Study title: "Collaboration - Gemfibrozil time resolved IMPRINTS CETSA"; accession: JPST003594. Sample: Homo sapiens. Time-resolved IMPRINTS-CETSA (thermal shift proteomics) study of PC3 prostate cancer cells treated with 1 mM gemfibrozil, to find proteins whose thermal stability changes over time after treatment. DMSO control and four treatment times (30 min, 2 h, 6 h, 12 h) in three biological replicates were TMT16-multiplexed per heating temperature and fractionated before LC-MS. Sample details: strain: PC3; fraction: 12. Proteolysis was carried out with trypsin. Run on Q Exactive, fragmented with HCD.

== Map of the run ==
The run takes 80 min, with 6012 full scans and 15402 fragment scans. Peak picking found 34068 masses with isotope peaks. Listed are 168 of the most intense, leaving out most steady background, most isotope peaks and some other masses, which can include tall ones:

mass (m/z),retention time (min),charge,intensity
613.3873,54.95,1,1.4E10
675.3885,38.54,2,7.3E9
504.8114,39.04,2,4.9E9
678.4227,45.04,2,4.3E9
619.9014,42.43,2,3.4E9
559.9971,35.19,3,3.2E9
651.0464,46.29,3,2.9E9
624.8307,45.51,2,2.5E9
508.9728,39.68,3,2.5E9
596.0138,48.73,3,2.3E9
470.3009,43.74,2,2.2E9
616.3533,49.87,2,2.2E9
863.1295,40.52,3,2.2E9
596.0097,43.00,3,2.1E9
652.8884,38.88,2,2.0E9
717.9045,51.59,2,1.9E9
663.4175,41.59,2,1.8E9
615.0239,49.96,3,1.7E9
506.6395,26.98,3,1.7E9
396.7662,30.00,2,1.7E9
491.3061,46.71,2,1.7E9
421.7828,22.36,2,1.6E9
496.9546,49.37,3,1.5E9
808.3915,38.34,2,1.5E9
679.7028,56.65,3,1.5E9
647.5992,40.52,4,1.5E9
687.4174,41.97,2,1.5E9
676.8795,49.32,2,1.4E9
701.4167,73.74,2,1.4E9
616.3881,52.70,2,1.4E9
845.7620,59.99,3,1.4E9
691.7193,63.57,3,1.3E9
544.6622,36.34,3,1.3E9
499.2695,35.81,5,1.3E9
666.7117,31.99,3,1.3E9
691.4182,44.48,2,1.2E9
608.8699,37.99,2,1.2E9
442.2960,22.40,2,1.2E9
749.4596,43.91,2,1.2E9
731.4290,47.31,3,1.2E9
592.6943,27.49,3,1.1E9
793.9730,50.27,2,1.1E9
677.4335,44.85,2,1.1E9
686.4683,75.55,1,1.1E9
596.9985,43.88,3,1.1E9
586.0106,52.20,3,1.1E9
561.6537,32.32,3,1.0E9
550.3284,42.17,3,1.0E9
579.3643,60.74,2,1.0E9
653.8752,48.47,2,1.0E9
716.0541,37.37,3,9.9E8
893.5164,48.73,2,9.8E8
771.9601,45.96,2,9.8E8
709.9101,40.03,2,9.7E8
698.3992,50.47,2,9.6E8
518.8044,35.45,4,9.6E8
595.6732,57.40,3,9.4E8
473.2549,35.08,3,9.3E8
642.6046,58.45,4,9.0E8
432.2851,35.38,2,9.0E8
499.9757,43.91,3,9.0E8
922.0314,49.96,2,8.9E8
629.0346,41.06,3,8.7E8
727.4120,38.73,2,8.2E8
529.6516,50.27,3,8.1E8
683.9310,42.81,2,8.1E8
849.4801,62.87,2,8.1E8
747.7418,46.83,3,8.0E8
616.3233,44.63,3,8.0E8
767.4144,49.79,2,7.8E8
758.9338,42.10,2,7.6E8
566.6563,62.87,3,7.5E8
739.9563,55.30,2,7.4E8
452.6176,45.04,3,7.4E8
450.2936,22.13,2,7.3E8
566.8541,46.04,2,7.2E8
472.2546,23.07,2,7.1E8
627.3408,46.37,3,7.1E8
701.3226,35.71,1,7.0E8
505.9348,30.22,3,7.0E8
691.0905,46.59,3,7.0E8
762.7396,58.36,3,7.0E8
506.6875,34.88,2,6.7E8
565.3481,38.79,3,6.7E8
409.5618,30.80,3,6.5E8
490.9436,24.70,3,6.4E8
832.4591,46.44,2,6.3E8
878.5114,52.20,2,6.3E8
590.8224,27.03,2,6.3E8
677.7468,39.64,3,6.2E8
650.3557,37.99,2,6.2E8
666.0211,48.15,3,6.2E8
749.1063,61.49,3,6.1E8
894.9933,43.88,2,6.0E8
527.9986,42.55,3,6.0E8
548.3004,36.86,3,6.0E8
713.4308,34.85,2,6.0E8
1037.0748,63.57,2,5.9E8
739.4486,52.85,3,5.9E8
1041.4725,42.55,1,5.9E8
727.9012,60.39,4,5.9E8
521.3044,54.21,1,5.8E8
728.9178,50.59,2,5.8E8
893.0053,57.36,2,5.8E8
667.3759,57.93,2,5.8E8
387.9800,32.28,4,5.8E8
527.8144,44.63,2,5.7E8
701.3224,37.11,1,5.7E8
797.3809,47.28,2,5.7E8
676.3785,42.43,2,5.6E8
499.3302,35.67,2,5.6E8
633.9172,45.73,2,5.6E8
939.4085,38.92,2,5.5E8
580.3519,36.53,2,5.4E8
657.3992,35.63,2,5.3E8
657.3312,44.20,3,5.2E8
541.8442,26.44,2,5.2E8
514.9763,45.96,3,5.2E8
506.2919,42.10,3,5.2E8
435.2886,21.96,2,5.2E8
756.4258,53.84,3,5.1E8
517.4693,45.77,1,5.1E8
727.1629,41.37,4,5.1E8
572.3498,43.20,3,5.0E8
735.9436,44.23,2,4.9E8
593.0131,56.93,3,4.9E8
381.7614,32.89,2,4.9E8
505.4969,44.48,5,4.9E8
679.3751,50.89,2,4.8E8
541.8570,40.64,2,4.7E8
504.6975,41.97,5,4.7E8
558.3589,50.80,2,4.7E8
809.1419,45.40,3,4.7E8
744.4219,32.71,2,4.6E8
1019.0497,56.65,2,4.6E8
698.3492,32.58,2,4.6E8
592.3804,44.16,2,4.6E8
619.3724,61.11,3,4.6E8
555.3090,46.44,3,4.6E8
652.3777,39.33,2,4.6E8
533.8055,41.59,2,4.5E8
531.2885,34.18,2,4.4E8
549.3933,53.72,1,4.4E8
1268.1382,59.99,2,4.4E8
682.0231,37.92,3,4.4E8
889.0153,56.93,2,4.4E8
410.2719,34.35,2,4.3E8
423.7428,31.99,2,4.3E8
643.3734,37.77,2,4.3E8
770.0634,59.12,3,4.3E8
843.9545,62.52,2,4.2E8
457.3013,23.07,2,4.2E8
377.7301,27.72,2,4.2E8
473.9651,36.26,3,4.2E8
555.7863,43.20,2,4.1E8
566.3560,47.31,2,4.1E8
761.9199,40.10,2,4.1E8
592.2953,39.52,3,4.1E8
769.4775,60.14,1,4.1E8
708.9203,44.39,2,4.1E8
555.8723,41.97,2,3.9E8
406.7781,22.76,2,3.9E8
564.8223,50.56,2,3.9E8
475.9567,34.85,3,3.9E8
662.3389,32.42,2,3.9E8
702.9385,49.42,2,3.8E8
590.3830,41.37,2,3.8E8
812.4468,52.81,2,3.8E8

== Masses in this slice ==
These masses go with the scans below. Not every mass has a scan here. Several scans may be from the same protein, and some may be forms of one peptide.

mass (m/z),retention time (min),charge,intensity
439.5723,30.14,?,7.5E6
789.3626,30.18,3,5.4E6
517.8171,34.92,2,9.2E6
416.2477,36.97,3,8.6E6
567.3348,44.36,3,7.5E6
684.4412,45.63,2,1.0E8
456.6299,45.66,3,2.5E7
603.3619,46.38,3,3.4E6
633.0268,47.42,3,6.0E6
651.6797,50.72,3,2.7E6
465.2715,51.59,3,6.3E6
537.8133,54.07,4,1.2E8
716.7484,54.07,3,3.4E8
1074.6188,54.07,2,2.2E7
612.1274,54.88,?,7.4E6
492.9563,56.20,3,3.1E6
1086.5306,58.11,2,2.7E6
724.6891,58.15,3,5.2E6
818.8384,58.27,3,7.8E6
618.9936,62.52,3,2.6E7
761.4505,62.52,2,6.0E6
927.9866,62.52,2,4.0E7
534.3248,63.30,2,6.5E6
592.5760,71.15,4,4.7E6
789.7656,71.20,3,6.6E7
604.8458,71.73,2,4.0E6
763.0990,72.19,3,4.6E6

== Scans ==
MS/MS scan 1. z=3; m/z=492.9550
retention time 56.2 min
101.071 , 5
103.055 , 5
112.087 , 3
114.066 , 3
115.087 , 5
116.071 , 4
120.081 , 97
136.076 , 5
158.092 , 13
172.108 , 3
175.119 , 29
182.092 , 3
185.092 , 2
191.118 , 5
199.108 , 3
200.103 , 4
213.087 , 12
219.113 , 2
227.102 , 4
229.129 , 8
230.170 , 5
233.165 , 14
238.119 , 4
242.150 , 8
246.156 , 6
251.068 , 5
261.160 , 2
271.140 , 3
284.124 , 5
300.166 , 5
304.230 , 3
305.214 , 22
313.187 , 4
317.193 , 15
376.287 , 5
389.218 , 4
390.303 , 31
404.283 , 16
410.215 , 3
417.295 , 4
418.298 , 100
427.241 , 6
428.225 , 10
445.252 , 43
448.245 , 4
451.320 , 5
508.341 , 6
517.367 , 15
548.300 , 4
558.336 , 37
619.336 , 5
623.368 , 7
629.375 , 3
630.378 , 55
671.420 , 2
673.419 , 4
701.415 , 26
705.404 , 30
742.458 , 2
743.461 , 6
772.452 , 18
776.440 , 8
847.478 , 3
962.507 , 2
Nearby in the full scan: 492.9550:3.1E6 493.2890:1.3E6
Assignments: {"101.07": "Q immonium", "112.09": "R-NH3 immonium", "120.08": "F immonium", "158.09": "y1-NH3", "172.11": "internal QA-CO", "175.12": "y1", "185.09": "internal PD-CO", "191.12": "internal AF-CO", "200.10": "internal QA", "213.09": "internal PD", "219.11": "internal AF", "229.13": "y2-NH3", "233.17": "internal FI-CO", "242.15": "internal IQ", "246.16": "y2", "261.16": "internal FI", "271.14": "internal QAA", "284.12": "internal PDA", "300.17": "y3-NH3", "305.21": "cleaved tag", "313.19": "internal IQA", "317.19": "y3", "389.22": "internal FIQ", "390.30": "a1", "418.30": "b1", "427.24": "y4-H2O", "428.23": "y4-NH3", "445.25": "y4", "558.34": "y5", "630.38": "b3", "673.42": "a4", "701.42": "b4", "705.40": "y6", "772.45": "b5", "776.44": "y7", "847.48": "y8", "962.51": "y9"}
Match: [+304.2071]-IPDAAFIQAAR
How sure: very strong, 99%
Protein: Intron Large complex component GCFC2 (GCFC2, P16383)

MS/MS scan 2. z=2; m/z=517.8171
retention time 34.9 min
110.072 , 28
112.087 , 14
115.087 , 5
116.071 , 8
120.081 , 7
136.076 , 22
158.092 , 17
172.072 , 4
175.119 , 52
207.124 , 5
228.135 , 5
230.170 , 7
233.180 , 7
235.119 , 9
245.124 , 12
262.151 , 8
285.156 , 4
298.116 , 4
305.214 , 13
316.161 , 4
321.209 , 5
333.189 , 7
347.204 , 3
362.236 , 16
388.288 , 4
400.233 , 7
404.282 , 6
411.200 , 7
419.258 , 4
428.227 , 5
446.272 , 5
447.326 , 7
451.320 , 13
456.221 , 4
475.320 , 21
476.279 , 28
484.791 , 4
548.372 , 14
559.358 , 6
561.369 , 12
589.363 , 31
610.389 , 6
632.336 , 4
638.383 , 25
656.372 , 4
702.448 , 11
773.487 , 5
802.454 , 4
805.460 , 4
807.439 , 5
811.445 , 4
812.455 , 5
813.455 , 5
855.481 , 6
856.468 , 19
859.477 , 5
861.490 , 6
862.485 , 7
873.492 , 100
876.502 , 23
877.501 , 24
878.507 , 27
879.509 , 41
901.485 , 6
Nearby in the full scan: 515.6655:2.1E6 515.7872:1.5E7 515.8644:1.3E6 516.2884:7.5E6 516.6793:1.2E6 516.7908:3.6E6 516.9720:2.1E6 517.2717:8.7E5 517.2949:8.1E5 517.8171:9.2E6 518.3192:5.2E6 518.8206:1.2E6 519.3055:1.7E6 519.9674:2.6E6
Assignments: {"112.09": "R-NH3 immonium", "158.09": "y1-NH3", "175.12": "y1", "245.12": "y2-NH3", "262.15": "y2", "305.21": "cleaved tag", "316.16": "y3-NH3", "333.19": "y3", "362.24": "b1", "446.27": "y4", "476.28": "b2", "559.36": "y5", "561.37": "a3", "589.36": "b3", "656.37": "y6-NH3", "702.45": "b4", "773.49": "b5"}
Match: [+304.2071]-GNILASR
How sure: very strong, 99%
Protein: E3 ubiquitin-protein ligase UBR4 (UBR4, Q5T4S7)

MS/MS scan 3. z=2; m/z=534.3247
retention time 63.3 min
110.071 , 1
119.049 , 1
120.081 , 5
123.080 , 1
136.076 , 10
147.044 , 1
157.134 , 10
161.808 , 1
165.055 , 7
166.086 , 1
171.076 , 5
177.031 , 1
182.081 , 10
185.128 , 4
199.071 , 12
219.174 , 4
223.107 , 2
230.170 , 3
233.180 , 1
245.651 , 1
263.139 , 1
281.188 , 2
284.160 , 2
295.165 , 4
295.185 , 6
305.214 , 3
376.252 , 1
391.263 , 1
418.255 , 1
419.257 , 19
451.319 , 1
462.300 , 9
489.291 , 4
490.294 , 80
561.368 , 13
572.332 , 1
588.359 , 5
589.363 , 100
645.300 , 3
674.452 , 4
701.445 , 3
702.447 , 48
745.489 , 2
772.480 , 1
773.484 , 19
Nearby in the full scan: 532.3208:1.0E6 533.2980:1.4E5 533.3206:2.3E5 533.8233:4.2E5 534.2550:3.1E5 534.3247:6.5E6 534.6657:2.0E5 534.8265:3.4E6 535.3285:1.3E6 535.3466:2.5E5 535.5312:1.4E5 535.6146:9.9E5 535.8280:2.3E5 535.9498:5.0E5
Assignments: {"136.08": "Y immonium", "157.13": "internal LA-CO", "182.08": "y1", "185.13": "internal LA", "295.17": "y2", "305.21": "cleaved tag", "391.26": "a1", "419.26": "b1", "462.30": "a2", "490.29": "b2", "561.37": "a3", "572.33": "b3-NH3", "589.36": "b3", "674.45": "a4", "702.45": "b4", "745.49": "a5", "773.48": "b5"}
Match: [+304.2071]-NAVLAIY
How sure: very strong, 99%
Protein: Coatomer subunit beta (COPB1, P53618)

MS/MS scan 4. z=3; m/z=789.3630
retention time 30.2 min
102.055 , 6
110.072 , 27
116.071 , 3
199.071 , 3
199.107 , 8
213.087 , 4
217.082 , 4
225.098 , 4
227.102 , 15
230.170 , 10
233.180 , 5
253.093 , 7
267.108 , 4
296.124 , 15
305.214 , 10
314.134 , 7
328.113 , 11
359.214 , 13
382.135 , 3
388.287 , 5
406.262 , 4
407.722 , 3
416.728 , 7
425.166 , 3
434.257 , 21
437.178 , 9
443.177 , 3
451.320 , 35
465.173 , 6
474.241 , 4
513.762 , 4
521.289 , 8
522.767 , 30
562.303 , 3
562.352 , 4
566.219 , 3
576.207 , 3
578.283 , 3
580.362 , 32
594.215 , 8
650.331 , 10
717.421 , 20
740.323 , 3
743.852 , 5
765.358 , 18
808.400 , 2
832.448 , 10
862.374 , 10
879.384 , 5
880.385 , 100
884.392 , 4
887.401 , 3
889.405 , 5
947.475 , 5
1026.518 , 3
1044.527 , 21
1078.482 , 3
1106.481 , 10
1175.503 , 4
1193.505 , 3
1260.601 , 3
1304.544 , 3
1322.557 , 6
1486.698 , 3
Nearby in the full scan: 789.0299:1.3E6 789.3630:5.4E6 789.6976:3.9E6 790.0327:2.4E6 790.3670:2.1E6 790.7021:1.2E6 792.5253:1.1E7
Assignments: {"102.06": "E immonium", "110.07": "H immonium", "199.07": "internal SE-H2O", "199.11": "internal PE-CO", "213.09": "internal DP", "217.08": "internal SE", "225.10": "internal DH-CO", "227.10": "internal PE", "253.09": "internal DH", "267.11": "internal HE", "296.12": "internal PES-H2O", "305.21": "cleaved tag", "314.13": "internal PES", "328.11": "internal DDP", "359.21": "y3 2+", "382.14": "internal DHE", "406.26": "a1", "407.72": "y4-H2O 2+", "416.73": "y4 2+", "434.26": "b1", "443.18": "internal PESE", "451.32": "y1", "465.17": "internal PDDH", "474.24": "y5 2+", "513.76": "y6-H2O 2+", "521.29": "b2", "522.77": "y6 2+", "562.35": "y2-H2O", "578.28": "y7-H2O 2+", "580.36": "y2", "594.22": "internal PDDHE", "650.33": "b3", "717.42": "y3", "743.85": "y10 2+", "765.36": "b4", "832.45": "y4", "862.37": "b5-H2O", "880.39": "b5", "947.48": "y5", "1026.52": "y6-H2O", "1044.53": "y6", "1078.48": "a7", "1106.48": "b7", "1175.50": "b8-H2O", "1193.51": "b8", "1260.60": "y8", "1304.54": "b9-H2O", "1322.56": "b9", "1486.70": "y10"}
Match: [+304.2071]-ESEDDPESEPDDHEK[+304.2071]
How sure: very strong, 99%
Protein: Intron Large complex component GCFC2 (GCFC2, P16383)

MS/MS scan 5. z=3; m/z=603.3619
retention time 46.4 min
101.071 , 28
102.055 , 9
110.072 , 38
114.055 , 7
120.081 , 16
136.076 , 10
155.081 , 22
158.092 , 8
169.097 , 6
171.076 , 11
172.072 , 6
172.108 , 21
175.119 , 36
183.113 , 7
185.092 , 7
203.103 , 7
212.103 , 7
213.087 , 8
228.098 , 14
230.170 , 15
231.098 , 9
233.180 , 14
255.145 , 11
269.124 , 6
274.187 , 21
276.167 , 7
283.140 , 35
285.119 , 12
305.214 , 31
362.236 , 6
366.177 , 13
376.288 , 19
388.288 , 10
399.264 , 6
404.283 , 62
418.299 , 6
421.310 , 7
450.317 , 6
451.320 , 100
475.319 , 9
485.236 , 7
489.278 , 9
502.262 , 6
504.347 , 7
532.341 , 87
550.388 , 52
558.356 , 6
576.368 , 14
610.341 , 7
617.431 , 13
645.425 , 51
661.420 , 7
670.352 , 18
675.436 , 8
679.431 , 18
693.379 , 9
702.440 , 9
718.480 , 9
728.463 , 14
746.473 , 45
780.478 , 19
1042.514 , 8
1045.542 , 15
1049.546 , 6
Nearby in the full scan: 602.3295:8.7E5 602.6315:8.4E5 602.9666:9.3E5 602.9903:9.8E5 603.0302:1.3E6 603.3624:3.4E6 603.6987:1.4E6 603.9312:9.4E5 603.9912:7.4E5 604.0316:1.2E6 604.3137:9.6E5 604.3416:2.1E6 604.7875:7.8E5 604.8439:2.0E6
Assignments: {"101.07": "Q immonium", "102.06": "E immonium", "155.08": "internal PG", "203.10": "internal TE-CO", "213.09": "internal TE-H2O", "231.10": "internal TE", "283.14": "internal PGQ", "305.21": "cleaved tag", "376.29": "a1", "404.28": "b1", "451.32": "y1", "504.35": "a2", "532.34": "b2", "550.39": "y2", "617.43": "a3", "645.43": "b3", "661.42": "y3-H2O", "679.43": "y3", "718.48": "a4", "728.46": "b4-H2O", "746.47": "b4", "780.48": "y4"}
Match: [+304.2071]-VQLTPGQTEVK[+304.2071]
How sure: very strong, 99%
Protein: E3 ubiquitin-protein ligase UBR4 (UBR4, Q5T4S7)

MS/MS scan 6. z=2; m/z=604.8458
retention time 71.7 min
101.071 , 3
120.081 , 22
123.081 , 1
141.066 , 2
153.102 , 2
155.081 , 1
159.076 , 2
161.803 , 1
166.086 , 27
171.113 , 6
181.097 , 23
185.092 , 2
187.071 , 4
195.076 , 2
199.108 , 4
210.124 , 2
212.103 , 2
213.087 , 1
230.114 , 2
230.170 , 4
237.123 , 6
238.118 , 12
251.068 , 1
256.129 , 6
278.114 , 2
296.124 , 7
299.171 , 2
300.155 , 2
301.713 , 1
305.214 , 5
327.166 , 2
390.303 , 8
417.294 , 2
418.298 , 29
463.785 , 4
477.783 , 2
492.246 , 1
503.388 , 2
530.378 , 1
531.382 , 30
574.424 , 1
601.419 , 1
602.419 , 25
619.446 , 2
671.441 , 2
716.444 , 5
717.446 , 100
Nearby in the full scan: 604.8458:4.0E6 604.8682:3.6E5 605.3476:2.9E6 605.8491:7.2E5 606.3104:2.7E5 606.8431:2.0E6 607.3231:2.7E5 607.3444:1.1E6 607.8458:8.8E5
Assignments: {"120.08": "F immonium", "141.07": "internal TG-H2O", "159.08": "internal TG", "166.09": "y1", "171.11": "internal PT-CO", "181.10": "internal PT-H2O", "185.09": "internal DP-CO", "187.07": "internal AD", "199.11": "internal PT", "212.10": "internal TGA-H2O", "213.09": "internal DP", "230.11": "internal TGA", "237.12": "y2", "238.12": "internal PTG-H2O", "256.13": "internal PTG", "300.16": "internal LAD", "305.21": "cleaved tag", "327.17": "internal PTGA", "390.30": "a1", "418.30": "b1", "492.25": "y5", "503.39": "a2", "531.38": "b2", "574.42": "a3", "602.42": "b3", "717.45": "b4"}
Match: [+304.2071]-LLADPTGAF
How sure: very strong, 98%
Protein: Peroxiredoxin-5, mitochondrial (PRDX5, P30044)

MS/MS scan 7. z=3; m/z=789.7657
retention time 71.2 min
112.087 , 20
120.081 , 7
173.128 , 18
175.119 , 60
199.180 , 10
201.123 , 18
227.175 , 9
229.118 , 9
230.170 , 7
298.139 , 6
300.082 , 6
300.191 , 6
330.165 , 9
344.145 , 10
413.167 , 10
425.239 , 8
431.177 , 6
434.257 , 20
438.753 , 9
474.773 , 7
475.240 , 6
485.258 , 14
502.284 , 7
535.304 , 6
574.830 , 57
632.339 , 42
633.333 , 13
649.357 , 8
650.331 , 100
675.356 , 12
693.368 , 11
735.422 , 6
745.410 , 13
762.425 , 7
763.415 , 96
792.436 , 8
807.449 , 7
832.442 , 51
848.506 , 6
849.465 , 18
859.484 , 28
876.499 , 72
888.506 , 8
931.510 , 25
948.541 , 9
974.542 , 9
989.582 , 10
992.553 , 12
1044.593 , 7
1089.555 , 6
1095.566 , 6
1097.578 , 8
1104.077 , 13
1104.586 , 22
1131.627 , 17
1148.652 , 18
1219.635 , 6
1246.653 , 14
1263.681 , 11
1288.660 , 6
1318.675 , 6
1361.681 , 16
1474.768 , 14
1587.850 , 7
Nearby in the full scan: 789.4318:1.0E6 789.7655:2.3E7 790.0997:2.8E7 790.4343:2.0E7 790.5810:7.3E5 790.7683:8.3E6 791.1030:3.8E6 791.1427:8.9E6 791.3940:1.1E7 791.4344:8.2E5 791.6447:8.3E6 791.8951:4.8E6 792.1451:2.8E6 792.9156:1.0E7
Assignments: {"112.09": "R-NH3 immonium", "120.08": "F immonium", "173.13": "internal SL-CO", "175.12": "y1", "199.18": "internal LL-CO", "201.12": "internal SL", "227.18": "internal LL", "229.12": "internal DL", "300.19": "internal SLV", "330.17": "internal TDL", "344.15": "internal LDD", "425.24": "y7 2+", "431.18": "internal LDDS", "434.26": "b1", "474.77": "y8 2+", "475.24": "internal FGNR", "485.26": "y4-NH3", "502.28": "y4", "535.30": "b2", "574.83": "y10 2+", "632.34": "y11 2+", "649.36": "y5", "650.33": "b3", "735.42": "a4", "745.41": "b4-H2O", "763.42": "b4", "832.44": "y7-NH3", "848.51": "a5", "849.47": "y7", "859.48": "y15 2+", "876.50": "b5", "931.51": "y8-NH3", "948.54": "y8", "989.58": "b6", "1044.59": "y9-NH3", "1131.63": "y10-NH3", "1148.65": "y10", "1219.64": "b8", "1246.65": "y11-NH3", "1263.68": "y11", "1288.66": "b9-H2O", "1361.68": "y12-NH3", "1474.77": "y13-NH3", "1587.85": "b12-H2O"}
Match: [+304.2071]-ETDLLLDDSLVSIFGNRR
How sure: very strong, 99%
Protein: Peroxiredoxin-5, mitochondrial (PRDX5, P30044)

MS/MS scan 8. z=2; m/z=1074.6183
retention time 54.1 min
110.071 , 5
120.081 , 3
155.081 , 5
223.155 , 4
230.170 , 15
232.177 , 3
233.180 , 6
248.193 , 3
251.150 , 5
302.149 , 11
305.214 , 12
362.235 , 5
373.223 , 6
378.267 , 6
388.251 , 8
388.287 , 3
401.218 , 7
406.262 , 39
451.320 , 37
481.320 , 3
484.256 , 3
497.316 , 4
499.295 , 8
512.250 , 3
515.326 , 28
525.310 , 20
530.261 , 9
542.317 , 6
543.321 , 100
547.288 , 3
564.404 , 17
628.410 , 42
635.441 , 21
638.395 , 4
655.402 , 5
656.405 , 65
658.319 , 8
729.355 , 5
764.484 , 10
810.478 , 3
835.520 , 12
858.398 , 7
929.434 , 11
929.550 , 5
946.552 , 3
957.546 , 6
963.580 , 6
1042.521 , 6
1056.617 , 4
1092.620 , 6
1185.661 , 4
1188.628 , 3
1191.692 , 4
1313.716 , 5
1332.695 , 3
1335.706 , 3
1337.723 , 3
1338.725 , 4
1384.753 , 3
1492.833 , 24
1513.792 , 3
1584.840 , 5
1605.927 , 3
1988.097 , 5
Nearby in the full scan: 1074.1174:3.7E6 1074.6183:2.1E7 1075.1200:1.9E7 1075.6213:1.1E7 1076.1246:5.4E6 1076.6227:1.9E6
Assignments: {"110.07": "H immonium", "120.08": "F immonium", "155.08": "internal PG", "223.16": "internal HL-CO", "251.15": "internal HL", "302.15": "internal PGF", "305.21": "cleaved tag", "378.27": "a1", "401.22": "internal PGFV", "406.26": "b1", "451.32": "y1", "515.33": "a2", "525.31": "b2-H2O", "530.26": "internal PGFVE", "543.32": "b2", "564.40": "y2", "628.41": "a3", "635.44": "y3", "638.40": "b3-H2O", "656.41": "b3", "658.32": "internal PGFVEQ", "764.48": "y4", "810.48": "b5", "835.52": "y5", "929.55": "a6", "946.55": "y6-NH3", "957.55": "b6", "963.58": "y6", "1056.62": "b7", "1092.62": "y7", "1185.66": "b8", "1191.69": "y8", "1313.72": "b9", "1384.75": "b10", "1492.83": "y11", "1513.79": "b11", "1584.84": "b12", "1605.93": "y12"}
Match: [+304.2071]-THLPGFVEQAEALK[+304.2071]
How sure: very strong, 99%
Protein: Peroxiredoxin-5, mitochondrial (PRDX5, P30044)

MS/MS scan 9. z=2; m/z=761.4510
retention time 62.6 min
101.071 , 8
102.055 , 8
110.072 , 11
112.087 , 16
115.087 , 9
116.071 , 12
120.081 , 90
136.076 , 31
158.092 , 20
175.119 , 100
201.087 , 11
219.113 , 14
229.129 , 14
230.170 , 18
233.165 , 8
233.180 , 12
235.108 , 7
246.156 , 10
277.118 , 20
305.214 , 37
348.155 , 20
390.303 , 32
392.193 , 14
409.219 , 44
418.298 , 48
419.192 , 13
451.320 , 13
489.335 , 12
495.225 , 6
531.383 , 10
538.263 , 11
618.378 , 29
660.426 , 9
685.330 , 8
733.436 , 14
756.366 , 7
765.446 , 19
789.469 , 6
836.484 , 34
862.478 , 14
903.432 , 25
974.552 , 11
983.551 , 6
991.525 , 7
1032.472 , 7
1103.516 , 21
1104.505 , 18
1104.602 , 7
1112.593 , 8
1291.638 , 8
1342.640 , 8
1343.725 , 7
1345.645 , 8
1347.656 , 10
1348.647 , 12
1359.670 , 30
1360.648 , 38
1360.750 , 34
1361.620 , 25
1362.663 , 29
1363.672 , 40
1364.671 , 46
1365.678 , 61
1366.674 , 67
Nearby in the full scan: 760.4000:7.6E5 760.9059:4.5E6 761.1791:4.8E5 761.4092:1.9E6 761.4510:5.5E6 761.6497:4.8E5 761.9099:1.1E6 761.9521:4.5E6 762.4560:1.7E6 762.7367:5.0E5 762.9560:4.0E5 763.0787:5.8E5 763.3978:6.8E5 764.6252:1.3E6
Assignments: {"101.07": "Q immonium", "102.06": "E immonium", "112.09": "R-NH3 immonium", "120.08": "F immonium", "158.09": "y1-NH3", "175.12": "y1", "305.21": "cleaved tag", "390.30": "a1", "418.30": "b1", "531.38": "b2", "660.43": "b3", "733.44": "y6", "789.47": "b4", "862.48": "y7", "974.55": "b6", "991.53": "y8", "1104.60": "y9"}
Match: [+304.2071]-LLEEQGIFLR
How sure: very strong, 99%
Protein: E3 ubiquitin-protein ligase UBR4 (UBR4, Q5T4S7)
Looks chimeric with: [+304.2071]-IAEFAFEYAR (2+), giving y2 246.16, y3 409.22, b2 489.34, y4 538.26, b3 618.38, y5 685.33, y6 756.37, b4 765.45, b5 836.48, y7 903.43, b6 983.55, y8 1032.47, y9 1103.52, b7 1112.59

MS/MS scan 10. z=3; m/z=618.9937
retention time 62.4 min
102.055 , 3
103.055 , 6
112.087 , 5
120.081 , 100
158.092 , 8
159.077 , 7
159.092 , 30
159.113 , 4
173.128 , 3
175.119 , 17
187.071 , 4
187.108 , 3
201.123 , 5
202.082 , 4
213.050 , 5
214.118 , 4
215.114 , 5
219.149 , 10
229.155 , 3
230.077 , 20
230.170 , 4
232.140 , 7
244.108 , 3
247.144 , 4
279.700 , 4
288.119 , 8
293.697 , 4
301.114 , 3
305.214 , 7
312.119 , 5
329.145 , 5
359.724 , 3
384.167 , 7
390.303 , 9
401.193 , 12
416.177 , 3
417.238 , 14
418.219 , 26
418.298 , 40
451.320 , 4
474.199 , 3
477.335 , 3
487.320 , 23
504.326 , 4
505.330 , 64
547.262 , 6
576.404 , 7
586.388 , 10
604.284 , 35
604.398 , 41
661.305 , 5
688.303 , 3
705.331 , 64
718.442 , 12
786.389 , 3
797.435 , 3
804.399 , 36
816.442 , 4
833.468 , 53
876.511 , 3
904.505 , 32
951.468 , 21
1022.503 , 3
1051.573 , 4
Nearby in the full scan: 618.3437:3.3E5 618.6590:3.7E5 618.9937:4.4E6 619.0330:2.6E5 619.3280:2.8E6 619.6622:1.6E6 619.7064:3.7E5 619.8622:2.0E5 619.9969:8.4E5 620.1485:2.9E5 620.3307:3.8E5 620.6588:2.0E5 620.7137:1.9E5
Assignments: {"102.06": "E immonium", "112.09": "R-NH3 immonium", "120.08": "F immonium", "158.09": "y1-NH3", "159.08": "internal TG", "159.09": "W immonium", "159.11": "internal SV-CO", "173.13": "internal VT-CO", "175.12": "y1", "187.07": "internal DA", "187.11": "internal SV", "201.12": "internal VT", "202.08": "internal ND-CO", "214.12": "internal VN", "215.11": "y2-NH3", "219.15": "internal FV-CO", "230.08": "internal ND", "232.14": "y2", "244.11": "internal WG", "247.14": "internal FV", "288.12": "internal TGE", "301.11": "internal NDA", "305.21": "cleaved tag", "329.15": "internal VND", "390.30": "a1", "401.19": "y3-NH3", "416.18": "internal SVND", "418.22": "y3", "418.30": "b1", "474.20": "internal TGEW", "477.34": "a2", "487.32": "b2-H2O", "505.33": "b2", "547.26": "y4", "576.40": "a3", "586.39": "b3-H2O", "604.28": "y5", "604.40": "b3", "688.30": "y6-NH3", "705.33": "y6", "718.44": "b4", "786.39": "y7-H2O", "804.40": "y7", "816.44": "b5-NH3", "833.47": "b5", "876.51": "a6", "904.51": "b6", "951.47": "y8", "1022.50": "y9", "1051.57": "b7"}
Match: [+304.2071]-LSVNDAFVTGEWGR
How sure: very strong, 99%
Protein: Peroxiredoxin-5, mitochondrial (PRDX5, P30044)

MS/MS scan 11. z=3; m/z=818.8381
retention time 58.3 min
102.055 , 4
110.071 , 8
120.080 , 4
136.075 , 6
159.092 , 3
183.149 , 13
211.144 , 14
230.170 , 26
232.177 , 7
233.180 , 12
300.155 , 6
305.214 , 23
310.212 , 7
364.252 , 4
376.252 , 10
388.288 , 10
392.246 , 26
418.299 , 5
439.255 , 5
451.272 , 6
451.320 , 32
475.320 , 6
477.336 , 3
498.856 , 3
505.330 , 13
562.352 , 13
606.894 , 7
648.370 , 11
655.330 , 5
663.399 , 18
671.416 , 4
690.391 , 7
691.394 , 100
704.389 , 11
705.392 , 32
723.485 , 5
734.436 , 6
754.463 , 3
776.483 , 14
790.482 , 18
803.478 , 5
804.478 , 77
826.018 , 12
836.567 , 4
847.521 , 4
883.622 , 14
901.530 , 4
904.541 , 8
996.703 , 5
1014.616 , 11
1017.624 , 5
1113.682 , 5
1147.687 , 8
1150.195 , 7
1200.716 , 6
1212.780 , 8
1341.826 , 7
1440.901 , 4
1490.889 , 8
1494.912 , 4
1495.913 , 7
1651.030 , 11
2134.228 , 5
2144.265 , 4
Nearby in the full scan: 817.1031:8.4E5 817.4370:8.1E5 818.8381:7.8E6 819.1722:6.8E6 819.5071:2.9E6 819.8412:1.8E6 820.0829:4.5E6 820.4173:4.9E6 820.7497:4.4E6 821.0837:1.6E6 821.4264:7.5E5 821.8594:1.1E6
Assignments: {"102.06": "E immonium", "183.15": "internal IP-CO", "211.14": "internal IP", "300.16": "internal LGE", "305.21": "cleaved tag", "310.21": "internal PIV", "364.25": "a1", "392.25": "b1", "439.26": "internal PIVE", "451.32": "y1", "477.34": "a2", "498.86": "y3 2+", "505.33": "b2", "562.35": "b3", "606.89": "y5 2+", "655.33": "internal PIVESE", "663.40": "a4", "671.42": "y6 2+", "691.39": "b4", "776.48": "a5", "804.48": "b5", "826.02": "y9 2+", "883.62": "y2", "901.53": "b6", "996.70": "y3", "1014.62": "b7", "1113.68": "b8", "1212.78": "y5", "1341.83": "y6", "1440.90": "y7", "1651.03": "y9"}
Match: [+304.2071]-SLGEIPIVESEIK[+304.2071]K[+304.2071]
How sure: very strong, 99%
Protein: Coatomer subunit beta (COPB1, P53618)

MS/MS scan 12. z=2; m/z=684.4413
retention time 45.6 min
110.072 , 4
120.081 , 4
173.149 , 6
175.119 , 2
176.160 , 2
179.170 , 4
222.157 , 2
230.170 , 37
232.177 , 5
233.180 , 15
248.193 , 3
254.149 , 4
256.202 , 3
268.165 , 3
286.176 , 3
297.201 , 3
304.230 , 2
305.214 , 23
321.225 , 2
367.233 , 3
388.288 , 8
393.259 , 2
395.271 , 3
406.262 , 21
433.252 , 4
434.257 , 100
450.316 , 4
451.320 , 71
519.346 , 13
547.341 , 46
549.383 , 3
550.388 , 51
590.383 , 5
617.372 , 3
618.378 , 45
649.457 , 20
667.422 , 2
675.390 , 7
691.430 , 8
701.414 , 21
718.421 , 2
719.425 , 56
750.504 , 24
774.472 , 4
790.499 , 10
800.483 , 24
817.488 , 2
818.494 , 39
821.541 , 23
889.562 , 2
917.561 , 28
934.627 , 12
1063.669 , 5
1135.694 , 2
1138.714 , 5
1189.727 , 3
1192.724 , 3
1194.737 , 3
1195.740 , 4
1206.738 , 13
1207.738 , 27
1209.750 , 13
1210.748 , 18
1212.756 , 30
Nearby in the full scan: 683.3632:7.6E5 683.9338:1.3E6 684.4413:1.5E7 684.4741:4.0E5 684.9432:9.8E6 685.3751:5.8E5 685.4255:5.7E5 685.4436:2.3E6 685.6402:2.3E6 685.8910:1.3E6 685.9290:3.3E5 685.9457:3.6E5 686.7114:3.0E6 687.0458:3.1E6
Assignments: {"268.17": "internal IAT-H2O", "286.18": "internal IAT", "305.21": "cleaved tag", "406.26": "a1", "434.26": "b1", "451.32": "y1", "519.35": "a2", "547.34": "b2", "550.39": "y2", "590.38": "a3", "618.38": "b3", "649.46": "y3", "691.43": "a4", "701.41": "b4-H2O", "719.43": "b4", "750.50": "y4", "790.50": "a5", "800.48": "b5-H2O", "818.49": "b5", "821.54": "y5", "889.56": "a6", "917.56": "b6", "934.63": "y6"}
Match: [+304.2071]-EIATVVK[+304.2071]
How sure: very strong, 99%
Protein: Aspartate aminotransferase, mitochondrial (GOT2, P00505)

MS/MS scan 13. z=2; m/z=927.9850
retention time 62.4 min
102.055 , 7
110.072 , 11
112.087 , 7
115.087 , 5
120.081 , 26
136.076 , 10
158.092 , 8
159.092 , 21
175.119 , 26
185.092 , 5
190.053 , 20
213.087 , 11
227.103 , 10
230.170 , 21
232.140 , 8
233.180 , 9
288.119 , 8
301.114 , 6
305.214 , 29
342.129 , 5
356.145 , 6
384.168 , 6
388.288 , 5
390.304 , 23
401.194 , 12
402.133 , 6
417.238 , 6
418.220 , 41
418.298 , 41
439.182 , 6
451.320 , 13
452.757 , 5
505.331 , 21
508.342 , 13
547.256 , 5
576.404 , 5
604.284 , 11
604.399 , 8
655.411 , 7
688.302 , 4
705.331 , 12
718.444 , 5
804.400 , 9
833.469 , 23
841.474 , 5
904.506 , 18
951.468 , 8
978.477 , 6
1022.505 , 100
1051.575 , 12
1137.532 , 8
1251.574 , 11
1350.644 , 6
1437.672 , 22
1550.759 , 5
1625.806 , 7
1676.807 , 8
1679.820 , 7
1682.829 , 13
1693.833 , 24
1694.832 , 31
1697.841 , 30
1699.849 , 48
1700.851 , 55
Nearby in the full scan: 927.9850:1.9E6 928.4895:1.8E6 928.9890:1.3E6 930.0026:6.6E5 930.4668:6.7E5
The same neutral mass as scan 10, in a different charge state and at about the same time. The peaks in common include scan 10's y1, y2, y3, y5, y6, y7, y8 and y9.
Assignments: {"102.06": "E immonium", "112.09": "R-NH3 immonium", "120.08": "F immonium", "158.09": "y1-NH3", "159.09": "W immonium", "175.12": "y1", "232.14": "y2", "288.12": "internal TGE", "301.11": "internal NDA", "305.21": "cleaved tag", "390.30": "a1", "401.19": "y3-NH3", "418.22": "y3", "418.30": "b1", "505.33": "b2", "576.40": "a3", "604.28": "y5", "604.40": "b3", "688.30": "y6-NH3", "705.33": "y6", "718.44": "b4", "804.40": "y7", "833.47": "b5", "904.51": "b6", "951.47": "y8", "1022.51": "y9", "1051.58": "b7", "1137.53": "y10", "1251.57": "y11", "1350.64": "y12", "1437.67": "y13"}
Match: [+304.2071]-LSVNDAFVTGEWGR
How sure: very strong, 99%
Protein: Peroxiredoxin-5, mitochondrial (PRDX5, P30044)

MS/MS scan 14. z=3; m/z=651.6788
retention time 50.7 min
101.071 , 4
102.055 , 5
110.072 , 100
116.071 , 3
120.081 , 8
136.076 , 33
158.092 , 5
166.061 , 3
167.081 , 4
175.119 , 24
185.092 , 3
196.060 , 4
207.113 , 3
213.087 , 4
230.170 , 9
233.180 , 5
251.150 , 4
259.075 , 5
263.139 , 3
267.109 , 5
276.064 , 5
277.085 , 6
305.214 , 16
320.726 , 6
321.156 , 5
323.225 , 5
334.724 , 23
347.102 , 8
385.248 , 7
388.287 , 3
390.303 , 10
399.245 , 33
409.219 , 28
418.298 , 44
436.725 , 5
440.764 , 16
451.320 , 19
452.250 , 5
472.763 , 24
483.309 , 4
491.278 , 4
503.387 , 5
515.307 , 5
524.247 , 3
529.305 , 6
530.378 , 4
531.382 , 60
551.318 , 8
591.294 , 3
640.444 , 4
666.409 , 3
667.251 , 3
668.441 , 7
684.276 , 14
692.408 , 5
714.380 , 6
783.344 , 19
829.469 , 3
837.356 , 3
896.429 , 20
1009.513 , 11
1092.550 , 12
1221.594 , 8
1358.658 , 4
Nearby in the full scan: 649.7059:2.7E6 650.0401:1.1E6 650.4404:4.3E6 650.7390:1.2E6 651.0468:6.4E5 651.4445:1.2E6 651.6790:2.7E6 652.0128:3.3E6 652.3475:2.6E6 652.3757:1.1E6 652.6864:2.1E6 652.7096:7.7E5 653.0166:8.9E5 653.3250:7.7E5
Assignments: {"102.06": "E immonium", "110.07": "H immonium", "136.08": "Y immonium", "158.09": "y1-NH3", "175.12": "y1", "251.15": "internal LH", "259.08": "internal EM[+15.9949]-H2O", "267.11": "internal HE", "276.06": "internal C[+57.0215]D", "277.09": "internal EM[+15.9949]", "305.21": "cleaved tag", "321.16": "y2-NH3", "334.72": "b3 2+", "347.10": "internal C[+57.0215]DA", "390.30": "a1", "399.25": "b4 2+", "409.22": "y3", "418.30": "b1", "472.76": "b5 2+", "503.39": "a2", "524.25": "y4", "529.31": "b6 2+", "531.38": "b2", "640.44": "a3", "667.25": "y5-NH3", "668.44": "b3", "684.28": "y5", "783.34": "y6", "896.43": "y7", "1009.51": "y8", "1092.55": "y9-CH4SO", "1221.59": "y10-CH4SO", "1358.66": "y11-CH4SO"}
Match: [+304.2071]-LLHEM[+15.9949]ILVC[+57.0215]DAYR
How sure: very strong, 99%
Protein: Coatomer subunit beta (COPB1, P53618)

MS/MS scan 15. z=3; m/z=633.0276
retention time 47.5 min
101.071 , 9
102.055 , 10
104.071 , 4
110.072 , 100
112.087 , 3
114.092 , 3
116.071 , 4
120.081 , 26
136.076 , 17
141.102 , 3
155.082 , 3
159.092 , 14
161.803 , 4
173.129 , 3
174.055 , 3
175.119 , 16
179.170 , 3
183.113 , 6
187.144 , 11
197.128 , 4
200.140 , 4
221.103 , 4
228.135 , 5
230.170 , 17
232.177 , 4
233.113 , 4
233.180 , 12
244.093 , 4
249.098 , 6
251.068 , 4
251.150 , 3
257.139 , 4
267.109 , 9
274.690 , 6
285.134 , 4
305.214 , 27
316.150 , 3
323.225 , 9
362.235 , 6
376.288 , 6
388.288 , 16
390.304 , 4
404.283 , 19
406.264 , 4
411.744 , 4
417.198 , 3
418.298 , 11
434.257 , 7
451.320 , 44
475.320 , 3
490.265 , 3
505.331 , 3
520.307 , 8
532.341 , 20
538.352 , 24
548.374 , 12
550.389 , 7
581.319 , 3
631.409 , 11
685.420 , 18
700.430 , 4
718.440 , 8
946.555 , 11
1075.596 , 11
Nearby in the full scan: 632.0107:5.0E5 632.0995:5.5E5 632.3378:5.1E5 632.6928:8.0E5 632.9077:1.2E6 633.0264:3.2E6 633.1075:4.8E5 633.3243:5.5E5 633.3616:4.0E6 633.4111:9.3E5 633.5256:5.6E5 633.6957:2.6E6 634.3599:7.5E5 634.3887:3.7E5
Assignments: {"101.07": "Q immonium", "102.06": "E immonium", "110.07": "H immonium", "120.08": "F immonium", "200.14": "internal QV-CO", "228.14": "internal QV", "249.10": "internal EH-H2O", "257.14": "internal HF-CO", "267.11": "internal EH", "285.13": "internal HF", "305.21": "cleaved tag", "316.15": "internal SLD", "376.29": "a1", "404.28": "b1", "411.74": "y4 2+", "451.32": "y1", "532.34": "b2", "538.35": "y2", "581.32": "y7-H2O 2+", "631.41": "b3", "685.42": "y3", "700.43": "b4-H2O", "718.44": "b4", "946.56": "b6", "1075.60": "b7"}
Match: [+304.2071]-VQVSLDEHFSK[+304.2071]
How sure: very strong, 99%
Protein: E3 ubiquitin-protein ligase UBR4 (UBR4, Q5T4S7)

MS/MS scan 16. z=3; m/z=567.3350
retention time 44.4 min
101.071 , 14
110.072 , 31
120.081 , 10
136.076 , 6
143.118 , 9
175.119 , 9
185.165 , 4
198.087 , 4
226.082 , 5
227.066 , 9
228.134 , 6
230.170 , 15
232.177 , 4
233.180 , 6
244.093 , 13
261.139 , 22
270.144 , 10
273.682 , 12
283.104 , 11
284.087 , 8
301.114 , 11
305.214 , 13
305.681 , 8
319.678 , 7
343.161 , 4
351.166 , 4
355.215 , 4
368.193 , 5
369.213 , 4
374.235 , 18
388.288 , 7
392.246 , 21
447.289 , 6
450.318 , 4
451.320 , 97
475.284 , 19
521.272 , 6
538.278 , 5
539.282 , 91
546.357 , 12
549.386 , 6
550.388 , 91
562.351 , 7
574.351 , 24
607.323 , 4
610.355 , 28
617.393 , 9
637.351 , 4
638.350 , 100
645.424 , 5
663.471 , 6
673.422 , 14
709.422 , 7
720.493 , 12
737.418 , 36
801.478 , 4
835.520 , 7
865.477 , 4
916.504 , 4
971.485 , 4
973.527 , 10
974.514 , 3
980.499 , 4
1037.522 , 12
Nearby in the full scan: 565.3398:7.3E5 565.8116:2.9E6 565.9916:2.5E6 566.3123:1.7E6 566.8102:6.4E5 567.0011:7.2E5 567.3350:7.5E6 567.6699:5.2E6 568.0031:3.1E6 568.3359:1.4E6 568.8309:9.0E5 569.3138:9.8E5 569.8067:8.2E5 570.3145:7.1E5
Assignments: {"101.07": "Q immonium", "228.13": "internal VQ", "244.09": "internal QD", "301.11": "internal QDG", "305.21": "cleaved tag", "343.16": "internal VQD", "392.25": "b1", "451.32": "y1", "475.28": "b2-CH4SO", "521.27": "b2-H2O", "539.28": "b2", "550.39": "y2", "574.35": "b3-CH4SO", "610.36": "a3", "638.35": "b3", "663.47": "y3", "673.42": "b4-CH4SO", "709.42": "a4", "720.49": "y4", "737.42": "b4", "801.48": "b5-CH4SO", "835.52": "y5", "865.48": "b5", "916.50": "b6-CH4SO", "973.53": "b7-CH4SO", "980.50": "b6", "1037.52": "b7"}
Match: [+304.2071]-SM[+15.9949]VVQDGIVK[+304.2071]
How sure: very strong, 99%
Protein: Peroxiredoxin-5, mitochondrial (PRDX5, P30044)

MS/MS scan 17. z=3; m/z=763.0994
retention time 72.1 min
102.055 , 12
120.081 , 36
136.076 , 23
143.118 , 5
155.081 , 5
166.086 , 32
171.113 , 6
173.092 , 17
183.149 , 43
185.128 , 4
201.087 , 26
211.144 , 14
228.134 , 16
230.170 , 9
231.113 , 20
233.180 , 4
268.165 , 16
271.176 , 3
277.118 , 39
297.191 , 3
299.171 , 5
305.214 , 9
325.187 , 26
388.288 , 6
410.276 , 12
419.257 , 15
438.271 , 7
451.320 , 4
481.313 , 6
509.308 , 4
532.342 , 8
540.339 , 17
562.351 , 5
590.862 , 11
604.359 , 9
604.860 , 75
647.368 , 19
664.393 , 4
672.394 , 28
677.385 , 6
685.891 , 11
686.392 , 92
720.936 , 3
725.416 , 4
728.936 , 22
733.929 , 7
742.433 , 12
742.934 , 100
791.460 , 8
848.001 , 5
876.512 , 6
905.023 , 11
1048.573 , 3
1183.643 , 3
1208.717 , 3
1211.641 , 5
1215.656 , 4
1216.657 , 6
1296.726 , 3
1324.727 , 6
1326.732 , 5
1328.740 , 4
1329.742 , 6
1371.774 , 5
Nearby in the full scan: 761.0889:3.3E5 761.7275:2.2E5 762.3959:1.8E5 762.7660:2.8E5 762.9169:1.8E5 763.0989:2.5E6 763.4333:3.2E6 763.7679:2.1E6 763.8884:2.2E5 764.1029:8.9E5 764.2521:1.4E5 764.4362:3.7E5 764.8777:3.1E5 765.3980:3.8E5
Assignments: {"102.06": "E immonium", "120.08": "F immonium", "136.08": "Y immonium", "143.12": "internal IG-CO", "166.09": "y1", "171.11": "internal IG", "173.09": "internal AE-CO", "183.15": "internal LP-CO", "185.13": "internal LA", "201.09": "internal AE", "211.14": "internal LP", "228.13": "internal IGG", "268.17": "internal PIG", "277.12": "y2-H2O", "299.17": "internal GGLA", "305.21": "cleaved tag", "325.19": "internal PIGG", "419.26": "b1", "438.27": "internal PIGGL", "509.31": "internal PIGGLA", "532.34": "b2", "540.34": "b4 2+", "562.35": "internal K[+304.2071]E", "604.86": "b5 2+", "647.37": "b3", "677.39": "b6-H2O 2+", "686.39": "b6 2+", "725.42": "internal K[+304.2071]EY", "733.93": "b7-H2O 2+", "742.93": "b7 2+", "791.46": "b8 2+", "848.00": "b9 2+", "876.51": "b10 2+", "905.02": "b11 2+", "1208.72": "b5", "1371.77": "b6"}
Match: [+304.2071]-NLDK[+304.2071]EYLPIGGLAEF
How sure: very strong, 99%
Protein: Aspartate aminotransferase, mitochondrial (GOT2, P00505)

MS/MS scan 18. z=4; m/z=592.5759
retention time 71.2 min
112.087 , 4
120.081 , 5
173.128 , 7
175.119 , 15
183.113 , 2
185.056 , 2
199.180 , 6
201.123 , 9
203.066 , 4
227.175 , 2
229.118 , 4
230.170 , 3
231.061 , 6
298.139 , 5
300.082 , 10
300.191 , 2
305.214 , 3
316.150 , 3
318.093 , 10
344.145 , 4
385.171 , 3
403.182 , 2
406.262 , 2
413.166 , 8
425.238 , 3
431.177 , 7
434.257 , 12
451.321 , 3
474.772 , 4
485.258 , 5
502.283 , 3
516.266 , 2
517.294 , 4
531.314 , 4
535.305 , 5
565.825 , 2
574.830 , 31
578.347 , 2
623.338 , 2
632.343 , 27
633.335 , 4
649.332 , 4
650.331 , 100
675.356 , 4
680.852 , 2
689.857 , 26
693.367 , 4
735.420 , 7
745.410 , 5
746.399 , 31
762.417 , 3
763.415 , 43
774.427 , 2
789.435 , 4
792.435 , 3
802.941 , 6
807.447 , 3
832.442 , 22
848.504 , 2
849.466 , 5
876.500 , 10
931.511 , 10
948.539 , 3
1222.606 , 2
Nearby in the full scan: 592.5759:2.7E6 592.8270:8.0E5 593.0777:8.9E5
The same neutral mass as scan 7, in a different charge state and at about the same time. The peaks in common include that scan's y1, y4, y7, y7 2+, y8, y8 2+, y10 2+ and y11 2+.
Assignments: {"112.09": "R-NH3 immonium", "120.08": "F immonium", "173.13": "internal SL-CO", "175.12": "y1", "183.11": "internal SL-H2O", "185.06": "internal DS-H2O", "199.18": "internal LL-CO", "201.12": "internal SL", "203.07": "internal DS", "227.18": "internal LL", "229.12": "internal DL", "231.06": "internal DD", "298.14": "internal DSL-H2O", "300.08": "internal DDS-H2O", "300.19": "internal SLV", "305.21": "cleaved tag", "316.15": "internal DSL", "318.09": "internal DDS", "344.15": "internal LDD", "406.26": "a1", "425.24": "y7 2+", "431.18": "internal LDDS", "434.26": "b1", "474.77": "y8 2+", "485.26": "y4-NH3", "502.28": "y4", "517.29": "b2-H2O", "531.31": "y9 2+", "535.31": "b2", "565.83": "y10-H2O 2+", "574.83": "y10 2+", "623.34": "y11-H2O 2+", "632.34": "y11 2+", "650.33": "b3", "680.85": "y12-H2O 2+", "689.86": "y12 2+", "735.42": "a4", "745.41": "b4-H2O", "746.40": "y13 2+", "763.42": "b4", "802.94": "y14 2+", "832.44": "y7-NH3", "848.50": "a5", "849.47": "y7", "876.50": "b5", "931.51": "y8-NH3", "948.54": "y8"}
Match: [+304.2071]-ETDLLLDDSLVSIFGNRR
How sure: very strong, 99%
Protein: Peroxiredoxin-5, mitochondrial (PRDX5, P30044)

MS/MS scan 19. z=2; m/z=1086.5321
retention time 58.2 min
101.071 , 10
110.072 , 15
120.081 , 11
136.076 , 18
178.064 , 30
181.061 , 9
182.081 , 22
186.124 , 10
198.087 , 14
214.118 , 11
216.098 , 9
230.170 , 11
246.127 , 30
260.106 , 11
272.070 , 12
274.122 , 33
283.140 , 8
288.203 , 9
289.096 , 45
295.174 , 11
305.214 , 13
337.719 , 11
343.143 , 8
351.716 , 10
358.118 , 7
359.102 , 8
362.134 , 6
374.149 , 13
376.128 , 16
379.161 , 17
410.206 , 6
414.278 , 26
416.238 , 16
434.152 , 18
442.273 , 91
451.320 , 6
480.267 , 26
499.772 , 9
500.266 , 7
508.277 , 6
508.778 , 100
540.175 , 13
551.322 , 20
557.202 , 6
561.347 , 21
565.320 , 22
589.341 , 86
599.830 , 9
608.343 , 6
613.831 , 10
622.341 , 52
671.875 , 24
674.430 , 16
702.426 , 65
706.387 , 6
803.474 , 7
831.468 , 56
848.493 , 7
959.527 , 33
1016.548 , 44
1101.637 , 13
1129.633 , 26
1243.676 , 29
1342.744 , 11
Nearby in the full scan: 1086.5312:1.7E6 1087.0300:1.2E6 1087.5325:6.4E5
Assignments: {"101.07": "Q immonium", "110.07": "H immonium", "120.08": "F immonium", "136.08": "Y immonium", "182.08": "y1", "186.12": "internal NV-CO", "198.09": "internal QS-H2O", "214.12": "internal NV", "216.10": "internal QS", "246.13": "internal C[+57.0215]L-CO", "260.11": "internal VC[+57.0215]", "274.12": "internal C[+57.0215]L", "289.10": "internal C[+57.0215]Q", "305.21": "cleaved tag", "358.12": "internal C[+57.0215]QS-H2O", "374.15": "internal NVC[+57.0215]", "376.13": "internal C[+57.0215]QS", "379.16": "y3-H2O", "414.28": "a1", "434.15": "internal C[+57.0215]LC[+57.0215]", "442.27": "b1", "540.18": "y4-NH3", "557.20": "y4", "561.35": "a2", "565.32": "b7 2+", "589.34": "b2", "613.83": "b8-NH3 2+", "622.34": "b8 2+", "671.88": "b9 2+", "674.43": "a3", "702.43": "b3", "803.47": "a4", "831.47": "b4", "959.53": "b5", "1016.55": "b6", "1101.64": "a7", "1129.63": "b7", "1243.68": "b8", "1342.74": "b9"}
Match: [+304.2071]-HFIEQGINVC[+57.0215]LC[+57.0215]QSY
How sure: very strong, 99%
Protein: Aspartate aminotransferase, mitochondrial (GOT2, P00505)

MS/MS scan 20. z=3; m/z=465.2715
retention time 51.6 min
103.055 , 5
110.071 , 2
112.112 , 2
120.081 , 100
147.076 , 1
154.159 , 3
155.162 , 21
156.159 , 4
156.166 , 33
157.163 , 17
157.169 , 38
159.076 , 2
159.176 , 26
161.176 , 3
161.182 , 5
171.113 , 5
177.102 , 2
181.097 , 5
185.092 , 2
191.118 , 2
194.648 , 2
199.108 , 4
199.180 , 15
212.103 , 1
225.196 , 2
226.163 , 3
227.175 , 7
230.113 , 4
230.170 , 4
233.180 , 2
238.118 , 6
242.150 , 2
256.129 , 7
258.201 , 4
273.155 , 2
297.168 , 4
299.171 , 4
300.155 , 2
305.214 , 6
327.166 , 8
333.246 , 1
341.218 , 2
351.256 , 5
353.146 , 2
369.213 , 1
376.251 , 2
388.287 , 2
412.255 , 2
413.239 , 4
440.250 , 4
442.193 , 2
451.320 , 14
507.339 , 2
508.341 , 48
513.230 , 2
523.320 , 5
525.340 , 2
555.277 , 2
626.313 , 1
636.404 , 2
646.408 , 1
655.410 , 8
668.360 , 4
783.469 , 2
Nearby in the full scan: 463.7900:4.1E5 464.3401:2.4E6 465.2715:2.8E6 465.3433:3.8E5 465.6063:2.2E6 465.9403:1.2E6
Assignments: {"120.08": "F immonium", "159.08": "internal TG", "171.11": "internal PT-CO", "181.10": "internal PT-H2O", "199.11": "internal PT", "199.18": "a2", "212.10": "internal TGA-H2O", "226.16": "y1 2+", "227.18": "b2", "230.11": "internal TGA", "238.12": "internal PTG-H2O", "256.13": "internal PTG", "300.16": "internal LAD", "305.21": "cleaved tag", "327.17": "internal PTGA", "413.24": "b4", "451.32": "y1", "508.34": "y2", "655.41": "y3", "668.36": "b7", "783.47": "y5"}
Match: LLADPTGAFGK[+304.2071]
How sure: very strong, 99%
Protein: Peroxiredoxin-5, mitochondrial (PRDX5, P30044)

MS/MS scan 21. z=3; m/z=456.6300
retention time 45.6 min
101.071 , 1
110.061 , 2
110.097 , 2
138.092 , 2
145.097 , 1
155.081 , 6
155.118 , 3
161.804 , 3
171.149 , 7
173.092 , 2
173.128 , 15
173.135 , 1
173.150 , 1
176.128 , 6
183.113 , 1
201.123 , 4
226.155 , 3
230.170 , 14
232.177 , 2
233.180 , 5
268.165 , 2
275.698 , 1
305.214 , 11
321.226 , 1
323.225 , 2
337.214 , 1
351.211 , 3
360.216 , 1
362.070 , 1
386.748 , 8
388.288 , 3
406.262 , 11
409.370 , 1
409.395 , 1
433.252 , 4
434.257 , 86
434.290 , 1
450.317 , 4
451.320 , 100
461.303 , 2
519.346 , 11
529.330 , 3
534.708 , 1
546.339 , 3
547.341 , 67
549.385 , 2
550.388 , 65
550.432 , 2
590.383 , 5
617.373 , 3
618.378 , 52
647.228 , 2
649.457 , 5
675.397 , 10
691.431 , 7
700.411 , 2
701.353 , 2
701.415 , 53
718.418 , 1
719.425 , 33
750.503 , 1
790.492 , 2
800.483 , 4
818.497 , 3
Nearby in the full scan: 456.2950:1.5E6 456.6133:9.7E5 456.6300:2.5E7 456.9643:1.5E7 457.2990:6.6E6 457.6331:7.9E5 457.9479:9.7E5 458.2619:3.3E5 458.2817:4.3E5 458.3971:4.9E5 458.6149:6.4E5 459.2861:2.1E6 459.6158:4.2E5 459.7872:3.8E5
Same neutral mass as scan 12, in a different charge state and at about the same time. Shared peaks include scan 12's b2, b3, b4, b5, y1, y2, y3 and y4.
Assignments: {"145.10": "internal AT-CO", "155.08": "internal AT-H2O", "173.09": "internal AT", "173.13": "internal TV-CO", "183.11": "internal TV-H2O", "201.12": "internal TV", "275.70": "y2 2+", "305.21": "cleaved tag", "406.26": "a1", "434.26": "b1", "434.29": "y1-NH3", "451.32": "y1", "519.35": "a2", "529.33": "b2-H2O", "547.34": "b2", "550.39": "y2", "590.38": "a3", "618.38": "b3", "649.46": "y3", "691.43": "a4", "701.42": "b4-H2O", "719.43": "b4", "750.50": "y4", "800.48": "b5-H2O", "818.50": "b5"}
Match: [+304.2071]-EIATVVK[+304.2071]
How sure: very strong, 99%
Protein: Aspartate aminotransferase, mitochondrial (GOT2, P00505)

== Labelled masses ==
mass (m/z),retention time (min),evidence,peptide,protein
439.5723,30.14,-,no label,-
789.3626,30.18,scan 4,[+304.2071]-ESEDDPESEPDDHEK[+304.2071],GCFC2
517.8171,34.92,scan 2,[+304.2071]-GNILASR,UBR4
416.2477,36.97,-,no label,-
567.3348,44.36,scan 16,[+304.2071]-SM[+15.9949]VVQDGIVK[+304.2071],PRDX5
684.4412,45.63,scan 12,[+304.2071]-EIATVVK[+304.2071],GOT2
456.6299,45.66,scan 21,[+304.2071]-EIATVVK[+304.2071],GOT2
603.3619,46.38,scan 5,[+304.2071]-VQLTPGQTEVK[+304.2071],UBR4
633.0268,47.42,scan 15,[+304.2071]-VQVSLDEHFSK[+304.2071],UBR4
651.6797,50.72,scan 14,[+304.2071]-LLHEM[+15.9949]ILVC[+57.0215]DAYR,COPB1
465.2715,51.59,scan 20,LLADPTGAFGK[+304.2071],PRDX5
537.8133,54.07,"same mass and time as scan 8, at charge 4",[+304.2071]-THLPGFVEQAEALK[+304.2071],PRDX5
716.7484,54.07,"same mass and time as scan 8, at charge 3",[+304.2071]-THLPGFVEQAEALK[+304.2071],PRDX5
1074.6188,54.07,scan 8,[+304.2071]-THLPGFVEQAEALK[+304.2071],PRDX5
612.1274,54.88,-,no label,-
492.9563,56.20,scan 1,[+304.2071]-IPDAAFIQAAR,GCFC2
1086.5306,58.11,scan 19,[+304.2071]-HFIEQGINVC[+57.0215]LC[+57.0215]QSY,GOT2
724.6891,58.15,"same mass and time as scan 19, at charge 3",[+304.2071]-HFIEQGINVC[+57.0215]LC[+57.0215]QSY,GOT2
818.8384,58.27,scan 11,[+304.2071]-SLGEIPIVESEIK[+304.2071]K[+304.2071],COPB1
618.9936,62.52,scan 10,[+304.2071]-LSVNDAFVTGEWGR,PRDX5
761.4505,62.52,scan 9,[+304.2071]-LLEEQGIFLR,UBR4
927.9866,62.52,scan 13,[+304.2071]-LSVNDAFVTGEWGR,PRDX5
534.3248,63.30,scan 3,[+304.2071]-NAVLAIY,COPB1
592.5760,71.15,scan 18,[+304.2071]-ETDLLLDDSLVSIFGNRR,PRDX5
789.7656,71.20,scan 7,[+304.2071]-ETDLLLDDSLVSIFGNRR,PRDX5
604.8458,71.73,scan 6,[+304.2071]-LLADPTGAF,PRDX5
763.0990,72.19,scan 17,[+304.2071]-NLDK[+304.2071]EYLPIGGLAEF,GOT2

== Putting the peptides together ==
- Scans 1 and 4: 2 peptides of Intron Large complex component GCFC2 (GCFC2, P16383). These scans cover residues 134-144 and 173-187 of its 781 residues.
- Scans 2, 5, 9 and 15: 4 peptides of E3 ubiquitin-protein ligase UBR4 (UBR4, Q5T4S7). These scans cover residues 635-641, 1131-1141, 3243-3252 and 3618-3628 of its 5183 residues.
- Scans 3, 11 and 14: 3 peptides of Coatomer subunit beta (COPB1, P53618). These scans cover residues 94-106, 154-160 and 482-495 of its 953 residues.
- Scans 6, 7, 8, 10, 13, 16, 18 and 20: 6 peptides of Peroxiredoxin-5, mitochondrial (PRDX5, P30044). These scans cover residues 103-116, 126-139, 149-177 and 182-191 of its 214 residues.
- Scans 12, 17, 19 and 21: 3 peptides of Aspartate aminotransferase, mitochondrial (GOT2, P00505). These scans cover residues 91-105, 228-234 and 263-277 of its 430 residues.